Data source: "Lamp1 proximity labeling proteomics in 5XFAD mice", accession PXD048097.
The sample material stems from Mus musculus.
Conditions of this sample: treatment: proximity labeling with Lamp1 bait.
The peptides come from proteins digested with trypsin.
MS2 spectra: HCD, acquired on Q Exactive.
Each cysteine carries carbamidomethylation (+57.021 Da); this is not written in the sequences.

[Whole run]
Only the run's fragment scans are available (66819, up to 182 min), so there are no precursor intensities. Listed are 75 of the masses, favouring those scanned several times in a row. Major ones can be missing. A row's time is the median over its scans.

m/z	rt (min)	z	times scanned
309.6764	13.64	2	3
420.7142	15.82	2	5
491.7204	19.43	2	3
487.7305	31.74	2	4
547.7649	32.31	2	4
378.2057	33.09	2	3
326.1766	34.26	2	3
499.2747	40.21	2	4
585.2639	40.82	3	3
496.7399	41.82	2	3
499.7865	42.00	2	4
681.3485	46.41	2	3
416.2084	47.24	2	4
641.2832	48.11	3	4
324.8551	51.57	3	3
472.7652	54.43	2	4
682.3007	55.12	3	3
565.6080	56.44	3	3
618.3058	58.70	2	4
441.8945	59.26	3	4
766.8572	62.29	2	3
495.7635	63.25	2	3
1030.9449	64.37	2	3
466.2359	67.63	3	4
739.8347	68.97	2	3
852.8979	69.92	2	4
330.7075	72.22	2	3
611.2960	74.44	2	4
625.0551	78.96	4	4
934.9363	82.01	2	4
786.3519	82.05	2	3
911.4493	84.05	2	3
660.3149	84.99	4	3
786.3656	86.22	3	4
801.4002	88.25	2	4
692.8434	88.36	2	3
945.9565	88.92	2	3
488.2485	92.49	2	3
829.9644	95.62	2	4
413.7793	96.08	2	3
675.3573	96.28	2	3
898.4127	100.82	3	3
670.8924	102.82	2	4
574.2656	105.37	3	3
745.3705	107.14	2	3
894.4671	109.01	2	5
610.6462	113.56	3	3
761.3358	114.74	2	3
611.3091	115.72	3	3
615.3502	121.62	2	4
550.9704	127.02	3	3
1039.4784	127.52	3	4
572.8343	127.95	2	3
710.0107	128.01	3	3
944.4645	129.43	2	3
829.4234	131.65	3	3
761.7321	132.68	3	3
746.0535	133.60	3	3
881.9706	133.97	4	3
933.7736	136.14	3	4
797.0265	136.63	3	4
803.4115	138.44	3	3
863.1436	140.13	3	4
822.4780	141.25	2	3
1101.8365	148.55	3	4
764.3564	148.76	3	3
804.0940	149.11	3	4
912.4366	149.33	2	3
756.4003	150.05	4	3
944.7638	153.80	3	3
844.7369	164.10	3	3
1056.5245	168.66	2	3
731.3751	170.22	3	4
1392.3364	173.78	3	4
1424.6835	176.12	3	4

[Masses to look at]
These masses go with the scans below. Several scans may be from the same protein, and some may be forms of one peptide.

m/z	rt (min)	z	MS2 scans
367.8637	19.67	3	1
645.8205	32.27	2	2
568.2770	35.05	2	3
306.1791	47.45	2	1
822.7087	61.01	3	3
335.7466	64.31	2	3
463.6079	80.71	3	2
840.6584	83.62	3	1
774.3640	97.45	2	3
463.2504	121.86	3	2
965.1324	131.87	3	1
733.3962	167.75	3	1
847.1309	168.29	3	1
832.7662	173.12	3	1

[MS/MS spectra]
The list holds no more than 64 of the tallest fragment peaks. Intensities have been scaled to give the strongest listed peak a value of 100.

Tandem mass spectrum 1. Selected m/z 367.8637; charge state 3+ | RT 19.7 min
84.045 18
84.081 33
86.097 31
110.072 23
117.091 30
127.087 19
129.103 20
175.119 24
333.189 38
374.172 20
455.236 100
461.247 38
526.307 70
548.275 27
Fragment assignments: 175.119 (y1 +R), 333.189 (y3 +AS), 461.247 (y4 +Q), 548.275 (y5 +S), 455.236 (b4), 84.045 (immonium Q-NH3)
Peptide: RPSNVSQASR
Probability: 99%

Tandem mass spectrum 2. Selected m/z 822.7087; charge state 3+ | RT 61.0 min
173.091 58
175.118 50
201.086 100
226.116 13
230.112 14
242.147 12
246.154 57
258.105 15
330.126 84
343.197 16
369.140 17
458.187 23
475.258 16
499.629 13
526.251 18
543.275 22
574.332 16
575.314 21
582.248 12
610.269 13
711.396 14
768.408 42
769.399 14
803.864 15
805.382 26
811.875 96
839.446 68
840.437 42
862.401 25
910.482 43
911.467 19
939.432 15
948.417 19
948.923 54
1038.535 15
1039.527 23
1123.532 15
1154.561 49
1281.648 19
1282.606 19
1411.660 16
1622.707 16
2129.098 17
Fragment assignments: 175.118 (y1 +R), 246.154 (y2 +A), 475.258 (y4 +TQ), 574.332 (y5 +V), 711.396 (y6 +H), 768.408 (y7 +G), 839.446 (y8 +A), 910.482 (y9 +A), 1038.535 (y10 +Q), 1282.606 (y12 +ED), 1411.660 (y13 +Q[Deamidated]), 811.875 (y15^2 +PN), 862.401 (y16^2 +T), 948.417 (y18^2 +GD), 201.086 (b2 +AE), 330.126 (b3 +E), 458.187 (b5 +AG), 939.432 (y18-H2O^2), 610.269 (b7-H2O), 173.091 (a2), 230.112 (int(TQ)), 242.147 (int(AGI)), 258.105 (int(EAG))
Peptide: AEEAGIGDTPNQ[Deamidated]EDQAAGHVTQAR
Probability: 40%
Also possible: AEEAGIGDTPNQEDQ[Deamidated]AAGHVTQAR (confidence 40%); AEEAGIGDTPN[Deamidated]QEDQAAGHVTQAR (confidence 20%)

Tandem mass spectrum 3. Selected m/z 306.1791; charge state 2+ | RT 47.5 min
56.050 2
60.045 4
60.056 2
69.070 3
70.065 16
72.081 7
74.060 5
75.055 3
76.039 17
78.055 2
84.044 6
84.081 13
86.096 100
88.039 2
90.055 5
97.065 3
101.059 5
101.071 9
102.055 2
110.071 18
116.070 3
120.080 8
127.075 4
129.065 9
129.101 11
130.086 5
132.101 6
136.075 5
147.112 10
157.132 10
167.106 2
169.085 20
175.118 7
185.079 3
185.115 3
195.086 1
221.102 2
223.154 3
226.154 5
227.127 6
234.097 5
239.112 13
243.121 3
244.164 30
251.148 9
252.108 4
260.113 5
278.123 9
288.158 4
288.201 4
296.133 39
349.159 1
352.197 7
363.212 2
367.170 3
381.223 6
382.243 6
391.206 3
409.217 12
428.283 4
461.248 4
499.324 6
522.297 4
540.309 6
Fragment assignments: 147.112 (y1 +K), 244.164 (y2 +P), 540.309 (y6), 129.101 (y1-H2O), 130.086 (y1-NH3), 226.154 (y2-H2O), 70.065 (immonium P), 84.081 (immonium K-NH3)
Peptide: AAGAPPK
Probability: 85%

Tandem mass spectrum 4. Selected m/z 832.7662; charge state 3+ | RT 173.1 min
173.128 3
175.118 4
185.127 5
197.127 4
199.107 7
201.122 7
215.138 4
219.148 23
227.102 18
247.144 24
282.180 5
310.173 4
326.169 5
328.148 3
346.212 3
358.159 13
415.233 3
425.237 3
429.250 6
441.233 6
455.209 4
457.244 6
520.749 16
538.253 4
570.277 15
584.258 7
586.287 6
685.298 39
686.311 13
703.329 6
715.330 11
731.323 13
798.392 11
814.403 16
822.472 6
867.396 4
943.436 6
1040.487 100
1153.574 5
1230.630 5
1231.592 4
Fragment assignments: 310.173 (y2 +YK), 457.244 (y3 +F), 586.287 (y4 +E), 715.330 (y5 +E), 814.403 (y6 +V), 943.436 (y7 +E), 1040.487 (y8 +P), 520.749 (y8^2), 1153.574 (y9 +I), 247.144 (b2 +VF), 346.212 (b3 +V), 1230.630 (b11), 415.233 (b4-H2O), 219.148 (a2), 173.128 (int(SL-CO)), 199.107 (int(PT)), 201.122 (int(SL)), 227.102 (int(PE)), 326.169 (int(PEV)), 328.148 (int(PTE)), 358.159 (int(LED)), 441.233 (int(LPTE)), 455.209 (int(PEVE)), 570.277 (int(PTELE)), 584.258 (int(PEVEE)), 685.298 (int(PTELED)), 731.323 (int(PEVEEF))
Peptide: VFVSLPTELEDLIPEVEEFYK
Probability: 99%

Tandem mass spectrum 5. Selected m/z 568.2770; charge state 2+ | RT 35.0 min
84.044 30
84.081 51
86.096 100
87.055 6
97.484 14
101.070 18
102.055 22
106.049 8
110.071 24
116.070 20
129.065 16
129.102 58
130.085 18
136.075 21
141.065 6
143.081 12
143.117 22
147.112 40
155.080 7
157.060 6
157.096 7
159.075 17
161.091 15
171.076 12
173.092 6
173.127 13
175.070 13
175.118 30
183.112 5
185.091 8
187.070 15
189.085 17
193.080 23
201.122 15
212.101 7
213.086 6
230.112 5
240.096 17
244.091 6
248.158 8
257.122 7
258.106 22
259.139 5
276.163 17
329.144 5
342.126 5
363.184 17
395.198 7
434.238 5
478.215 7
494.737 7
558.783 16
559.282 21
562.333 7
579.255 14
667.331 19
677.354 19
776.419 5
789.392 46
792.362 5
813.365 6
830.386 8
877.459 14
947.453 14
Fragment assignments: 147.112 (y1 +K), 363.184 (y3 +SE), 478.215 (y4 +D), 579.255 (y5 +T), 789.392 (y7 +PL), 395.198 (y7^2), 947.453 (y9 +SA), 189.085 (b2 +ST), 129.102 (y1-H2O), 130.085 (y1-NH3), 171.076 (b2-H2O), 258.106 (b3-H2O), 329.144 (b4-H2O), 161.091 (a2), 84.044 (immonium E-H2O), 84.081 (immonium K-NH3), 86.096 (immonium L/I), 102.055 (immonium E)
Peptide: STSAPLTDSEK
Probability: 99%

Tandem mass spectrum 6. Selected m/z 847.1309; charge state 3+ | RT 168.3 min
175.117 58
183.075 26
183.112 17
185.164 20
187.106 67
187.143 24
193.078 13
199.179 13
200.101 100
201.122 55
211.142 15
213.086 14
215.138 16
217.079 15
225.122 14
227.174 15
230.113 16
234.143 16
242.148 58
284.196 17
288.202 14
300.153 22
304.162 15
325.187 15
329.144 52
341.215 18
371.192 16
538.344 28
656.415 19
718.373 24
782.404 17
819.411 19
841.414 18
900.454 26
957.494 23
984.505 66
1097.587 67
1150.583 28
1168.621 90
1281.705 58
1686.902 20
Fragment assignments: 175.117 (y1 +R), 288.202 (y2 +L), 538.344 (y4 +HL), 782.404 (y6 +ED), 984.505 (y8 +TT), 1097.587 (y9 +L), 1168.621 (y10 +A), 1281.705 (y11 +L), 1686.902 (y14 +EYL), 200.101 (b2 +AQ), 329.144 (b3 +E), 183.075 (b2-NH3), 187.143 (int(LT-CO)), 199.179 (int(LL-CO)), 215.138 (int(LT)), 227.174 (int(LL)), 242.148 (int(LQ)), 284.196 (int(LGL)), 300.153 (int(ELG)), 371.192 (int(QEL))
Peptide: AQELGLLQEYLLALTTEDHLLR
Probability: 99%

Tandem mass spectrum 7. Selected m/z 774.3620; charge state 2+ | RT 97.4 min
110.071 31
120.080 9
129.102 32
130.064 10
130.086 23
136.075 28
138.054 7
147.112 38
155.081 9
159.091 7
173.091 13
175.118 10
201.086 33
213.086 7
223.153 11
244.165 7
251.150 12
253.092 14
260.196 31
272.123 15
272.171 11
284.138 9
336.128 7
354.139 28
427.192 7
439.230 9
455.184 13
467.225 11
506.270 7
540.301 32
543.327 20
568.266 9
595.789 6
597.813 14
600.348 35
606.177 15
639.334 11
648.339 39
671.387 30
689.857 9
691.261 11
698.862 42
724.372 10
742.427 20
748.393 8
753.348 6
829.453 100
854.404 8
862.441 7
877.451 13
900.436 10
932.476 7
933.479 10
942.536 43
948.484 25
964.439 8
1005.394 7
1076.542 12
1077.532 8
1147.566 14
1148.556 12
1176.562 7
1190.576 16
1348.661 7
Fragment assignments: 175.118 (y1 +R), 932.476 (y7), 1147.566 (y9 +QS), 201.086 (b2 +AE), 272.123 (b3 +A), 455.184 (y3-NH3), 173.091 (a2), 110.071 (immonium H), 136.075 (immonium Y)
Peptide: AEAEQSILYAHCR
Probability: 90%

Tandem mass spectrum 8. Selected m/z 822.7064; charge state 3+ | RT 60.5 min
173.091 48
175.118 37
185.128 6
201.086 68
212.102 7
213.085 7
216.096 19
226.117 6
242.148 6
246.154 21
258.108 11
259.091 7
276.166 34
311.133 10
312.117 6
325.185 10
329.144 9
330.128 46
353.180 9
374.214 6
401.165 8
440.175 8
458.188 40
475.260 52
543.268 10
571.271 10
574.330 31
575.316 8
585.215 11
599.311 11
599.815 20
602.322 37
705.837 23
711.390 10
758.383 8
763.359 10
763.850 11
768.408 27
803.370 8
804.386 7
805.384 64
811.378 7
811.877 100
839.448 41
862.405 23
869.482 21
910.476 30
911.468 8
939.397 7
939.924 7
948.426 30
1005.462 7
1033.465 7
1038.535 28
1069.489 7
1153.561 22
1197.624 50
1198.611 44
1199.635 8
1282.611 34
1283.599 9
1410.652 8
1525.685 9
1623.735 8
Fragment assignments: 175.118 (y1 +R), 246.154 (y2 +A), 374.214 (y3 +Q), 475.260 (y4 +T), 574.330 (y5 +V), 711.390 (y6 +H), 768.408 (y7 +G), 839.448 (y8 +A), 910.476 (y9 +A), 1038.535 (y10 +Q), 1153.561 (y11 +D), 1282.611 (y12 +E), 1410.652 (y13 +Q), 705.837 (y13^2), 1525.685 (y14 +N[Deamidated]), 763.359 (y14^2), 811.877 (y15^2 +P), 862.405 (y16^2 +T), 948.426 (y18^2 +GD), 1033.465 (y20^2 +GI), 201.086 (b2 +AE), 330.128 (b3 +E), 401.165 (b4 +A), 458.188 (b5 +G), 571.271 (b6 +I), 803.370 (y15-NH3^2), 939.924 (y18-NH3^2), 312.117 (b3-H2O), 440.175 (b5-H2O), 173.091 (a2), 213.085 (int(PN[Deamidated])), 242.148 (int(AGI)), 258.108 (int(QE)), 259.091 (int(EE)), 585.215 (int(PN[Deamidated]QED))
Peptide: AEEAGIGDTPN[Deamidated]QEDQAAGHVTQAR
Probability: 95%

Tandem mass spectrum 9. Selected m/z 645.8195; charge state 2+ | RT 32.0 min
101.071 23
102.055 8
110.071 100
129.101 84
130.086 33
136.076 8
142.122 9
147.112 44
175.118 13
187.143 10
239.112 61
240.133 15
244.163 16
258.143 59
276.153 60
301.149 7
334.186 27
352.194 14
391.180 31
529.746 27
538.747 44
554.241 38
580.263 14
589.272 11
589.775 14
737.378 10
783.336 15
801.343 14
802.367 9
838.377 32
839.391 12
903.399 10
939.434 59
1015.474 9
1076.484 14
Fragment assignments: 147.112 (y1 +K), 276.153 (y2 +E), 391.180 (y3 +D), 554.241 (y4 +Y), 838.377 (y7 +GQV), 939.434 (y8 +T), 1076.484 (y9 +H), 538.747 (y9^2), 589.272 (y10^2 +T), 352.194 (b3 +ITH), 737.378 (b7), 1015.474 (b9 +YD), 129.101 (y1-H2O), 130.086 (y1-NH3), 258.143 (y2-H2O), 529.746 (y9-H2O^2), 580.263 (y10-H2O^2), 334.186 (b3-H2O), 187.143 (a2), 239.112 (int(TH)), 101.071 (immonium Q), 102.055 (immonium E), 110.071 (immonium H), 136.076 (immonium Y), 589.775 (y10^2 iso1)
Peptide: ITHTGQVYDEK
Probability: 99%

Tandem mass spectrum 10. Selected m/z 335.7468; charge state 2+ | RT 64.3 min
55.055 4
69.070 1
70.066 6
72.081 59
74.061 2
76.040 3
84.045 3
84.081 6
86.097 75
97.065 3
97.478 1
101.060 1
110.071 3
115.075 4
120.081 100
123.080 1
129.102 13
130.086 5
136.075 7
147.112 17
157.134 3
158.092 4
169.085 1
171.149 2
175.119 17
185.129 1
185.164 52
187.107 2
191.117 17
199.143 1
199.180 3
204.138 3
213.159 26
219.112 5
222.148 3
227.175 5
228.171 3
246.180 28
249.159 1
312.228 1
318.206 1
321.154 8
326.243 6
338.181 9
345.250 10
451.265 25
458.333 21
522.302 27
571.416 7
Fragment assignments: no ion series assigned
Peptide: unidentified

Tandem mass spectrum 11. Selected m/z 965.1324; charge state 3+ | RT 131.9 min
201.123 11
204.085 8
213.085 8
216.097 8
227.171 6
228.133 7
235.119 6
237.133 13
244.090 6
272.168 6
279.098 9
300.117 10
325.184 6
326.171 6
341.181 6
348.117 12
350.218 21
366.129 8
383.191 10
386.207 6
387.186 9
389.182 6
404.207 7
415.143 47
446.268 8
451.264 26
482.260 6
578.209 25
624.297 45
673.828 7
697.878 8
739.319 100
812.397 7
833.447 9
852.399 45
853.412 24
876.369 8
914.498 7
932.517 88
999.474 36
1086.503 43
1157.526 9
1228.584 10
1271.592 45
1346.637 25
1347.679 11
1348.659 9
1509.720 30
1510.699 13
Fragment assignments: 404.207 (y3 +QEK), 624.297 (y5 +GY), 739.319 (y6 +N[Deamidated]), 852.399 (y7 +I), 999.474 (y8 +F), 1086.503 (y9 +S), 1157.526 (y10 +A), 1271.592 (y11 +N), 237.133 (b2 +VH), 350.218 (b3 +L), 451.264 (b4 +T), 833.447 (b8), 932.517 (b9 +V), 1346.637 (b13), 673.828 (b13^2), 1509.720 (b14 +Y), 386.207 (y3-H2O), 387.186 (y3-NH3), 914.498 (b9-H2O), 213.085 (int(PD)), 228.133 (int(IN)), 279.098 (int(DY)), 300.117 (int(PDS)), 326.171 (int(PVE)), 348.117 (int(SDY-H2O)), 366.129 (int(SDY)), 383.191 (int(PVEG)), 415.143 (int(PDSD)), 482.260 (int(PVEGV)), 578.209 (int(PDSDY))
Peptide: VHLTPVEGVPDSDYINASFIN[Deamidated]GYQEK
Probability: 99%

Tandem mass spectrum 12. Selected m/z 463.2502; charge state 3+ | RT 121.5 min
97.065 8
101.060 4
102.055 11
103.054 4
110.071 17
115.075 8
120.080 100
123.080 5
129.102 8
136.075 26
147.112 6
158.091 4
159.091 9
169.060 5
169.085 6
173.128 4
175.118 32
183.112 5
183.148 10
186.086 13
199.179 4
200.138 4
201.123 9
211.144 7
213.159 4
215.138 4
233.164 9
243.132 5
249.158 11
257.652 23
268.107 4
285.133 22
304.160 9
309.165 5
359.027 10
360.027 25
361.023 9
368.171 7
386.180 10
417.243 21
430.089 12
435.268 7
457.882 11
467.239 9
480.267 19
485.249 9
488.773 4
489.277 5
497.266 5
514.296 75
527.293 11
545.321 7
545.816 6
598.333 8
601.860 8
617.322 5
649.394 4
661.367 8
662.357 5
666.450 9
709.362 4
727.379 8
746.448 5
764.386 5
Fragment assignments: 175.118 (y1 +R), 304.160 (y2 +E), 417.243 (y3 +L), 514.296 (y4 +P), 257.652 (y4^2), 661.367 (y5 +F), 285.133 (b2 +FH), 386.180 (b3 +T), 485.249 (b4 +V), 598.333 (b5 +I), 727.379 (b6 +E), 158.091 (y1-NH3), 497.266 (y4-NH3), 368.171 (b3-H2O), 467.239 (b4-H2O), 709.362 (b6-H2O), 173.128 (int(TV-CO)), 183.112 (int(TV-H2O)), 183.148 (int(PL-CO)), 201.123 (int(TV)), 211.144 (int(PL)), 213.159 (int(VI)), 215.138 (int(IE-CO)), 243.132 (int(IE)), 102.055 (immonium E), 110.071 (immonium H), 120.080 (immonium F)
Peptide: FHTVIEFPLER
Probability: 99%

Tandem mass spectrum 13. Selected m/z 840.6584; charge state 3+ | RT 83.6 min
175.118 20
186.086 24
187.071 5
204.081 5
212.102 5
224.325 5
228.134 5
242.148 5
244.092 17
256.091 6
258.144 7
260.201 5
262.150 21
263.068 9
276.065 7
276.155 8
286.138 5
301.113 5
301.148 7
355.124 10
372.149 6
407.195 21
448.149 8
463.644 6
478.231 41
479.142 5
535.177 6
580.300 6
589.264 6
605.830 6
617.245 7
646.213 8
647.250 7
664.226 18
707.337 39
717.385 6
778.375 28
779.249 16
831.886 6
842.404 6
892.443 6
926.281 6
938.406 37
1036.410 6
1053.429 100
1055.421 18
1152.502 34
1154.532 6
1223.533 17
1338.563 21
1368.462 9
Fragment assignments: 276.155 (y2 +EK), 407.195 (y3 +M), 478.231 (y4 +A), 707.337 (y6 +TQ), 778.375 (y7 +A), 938.406 (y8 +C), 1053.429 (y9 +D), 1152.502 (y10 +V), 1223.533 (y11 +A), 1338.563 (y12 +D), 186.086 (b2 +NA), 301.113 (b3 +D), 448.149 (b4 +M[Oxidation]), 535.177 (b5 +S), 664.226 (b6 +E), 779.249 (b7 +D), 926.281 (b8 +M[Oxidation]), 1368.462 (b12), 258.144 (y2-H2O), 589.264 (y5-NH3), 1036.410 (y9-NH3), 646.213 (b6-H2O), 187.071 (int(AD)), 244.092 (int(QD)), 263.068 (int(DM[Oxidation])), 276.065 (int(DC)), 286.138 (int(DAV)), 301.148 (int(ATQ)), 372.149 (int(QQD)), 479.142 (int(DM[Oxidation]SE))
Peptide: NADM[Oxidation]SEDM[Oxidation]QQDAVDCATQAMEK
Probability: 99%

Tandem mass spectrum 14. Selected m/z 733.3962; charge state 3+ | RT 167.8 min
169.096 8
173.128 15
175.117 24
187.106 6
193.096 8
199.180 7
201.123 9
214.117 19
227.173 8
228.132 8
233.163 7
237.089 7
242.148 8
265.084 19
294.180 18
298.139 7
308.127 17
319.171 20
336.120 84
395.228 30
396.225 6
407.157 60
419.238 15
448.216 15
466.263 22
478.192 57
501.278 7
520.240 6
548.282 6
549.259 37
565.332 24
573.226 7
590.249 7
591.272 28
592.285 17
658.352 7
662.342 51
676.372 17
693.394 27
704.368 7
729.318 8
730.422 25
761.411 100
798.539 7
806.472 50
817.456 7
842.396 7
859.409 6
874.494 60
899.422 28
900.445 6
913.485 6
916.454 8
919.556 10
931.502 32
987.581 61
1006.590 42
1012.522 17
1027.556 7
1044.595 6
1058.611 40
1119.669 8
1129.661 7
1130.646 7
Fragment assignments: 294.180 (y2 +FK), 395.228 (y3 +T), 466.263 (y4 +A), 565.332 (y5 +V), 693.394 (y6 +Q), 806.472 (y7 +L), 919.556 (y8 +L), 1006.590 (y9 +S), 1119.669 (y10 +L), 214.117 (b2 +VN), 590.249 (b5 +FDN), 916.454 (b9), 676.372 (y6-NH3), 573.226 (b5-NH3), 729.318 (b7-NH3), 842.396 (b8-NH3), 899.422 (b9-NH3), 228.132 (int(GLG))
Peptide: VNFDNVGLGYLSLLQVATFK
Probability: 90%

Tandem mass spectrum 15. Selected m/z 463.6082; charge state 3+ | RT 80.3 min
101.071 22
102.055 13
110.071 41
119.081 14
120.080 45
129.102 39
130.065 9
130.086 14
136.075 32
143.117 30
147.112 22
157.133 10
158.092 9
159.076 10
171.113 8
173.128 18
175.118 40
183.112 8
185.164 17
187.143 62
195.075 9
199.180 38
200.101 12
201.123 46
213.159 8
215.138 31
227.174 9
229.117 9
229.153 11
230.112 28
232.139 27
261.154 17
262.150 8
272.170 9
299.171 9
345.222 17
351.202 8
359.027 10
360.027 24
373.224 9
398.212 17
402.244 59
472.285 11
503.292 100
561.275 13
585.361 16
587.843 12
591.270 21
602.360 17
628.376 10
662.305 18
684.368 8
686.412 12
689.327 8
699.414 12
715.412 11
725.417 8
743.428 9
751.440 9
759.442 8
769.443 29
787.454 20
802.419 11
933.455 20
Fragment assignments: 175.118 (y1 +R), 232.139 (y2 +G), 345.222 (y3 +L), 402.244 (y4 +G), 503.292 (y5 +T), 602.360 (y6 +V), 587.843 (y11^2), 215.138 (b2 +TL), 585.361 (b5 +LK[Methyl]D), 686.412 (b6 +T), 787.454 (b7 +T), 158.092 (y1-NH3), 769.443 (b7-H2O), 187.143 (a2)
Peptide: TLLK[Methyl]DTTVTGLGR
Probability: 70%
Also possible: TLLKD[Methyl]TTVTGLGR (confidence 15%)

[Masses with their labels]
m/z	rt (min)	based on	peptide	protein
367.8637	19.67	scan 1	RPSNVSQASR	Scn2a
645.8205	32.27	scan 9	ITHTGQVYDEK	Ndufs6
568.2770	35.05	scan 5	STSAPLTDSEK	Arhgap32
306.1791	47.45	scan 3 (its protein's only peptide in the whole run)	AAGAPPK	Os9 (rests on one peptide)
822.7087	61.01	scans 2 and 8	AEEAGIGDTPN[Deamidated]QEDQAAGHVTQAR	a variant or close relative of Mapt
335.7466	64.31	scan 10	not assigned	-
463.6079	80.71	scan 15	TLLK[Methyl]DTTVTGLGR (site uncertain)	Hadha
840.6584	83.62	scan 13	NADM[Oxidation]SEDM[Oxidation]QQDAVDCATQAMEK	Dynll2
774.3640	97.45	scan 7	AEAEQSILYAHCR	Zzef1
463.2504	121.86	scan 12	FHTVIEFPLER	Arhgap32
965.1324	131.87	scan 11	VHLTPVEGVPDSDYINASFIN[Deamidated]GYQEK	Ptpra
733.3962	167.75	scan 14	VNFDNVGLGYLSLLQVATFK	Scn2a (or a close relative)
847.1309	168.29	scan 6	AQELGLLQEYLLALTTEDHLLR	Zzef1
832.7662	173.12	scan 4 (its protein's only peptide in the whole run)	VFVSLPTELEDLIPEVEEFYK	Cul5 (rests on one peptide)

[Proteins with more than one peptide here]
- Scans 1 and 14: 2 peptides of Sodium channel protein type 2 subunit alpha (Scn2a, B1AWN6). These scans cover residues 621-630 and 1404-1423 of its 2006 residues. 1 of the peptides could also come from a close relative.
- Scans 5 and 12: 2 peptides of Rho GTPase-activating protein 32 (Arhgap32, Q811P8). These scans cover residues 635-645 and 1168-1178 of its 2089 residues.
- Scans 6 and 7: 2 peptides of Zinc finger ZZ-type and EF-hand domain-containing protein 1 (Zzef1, Q5SSH7). These scans cover residues 708-720 and 2873-2894 of its 2924 residues.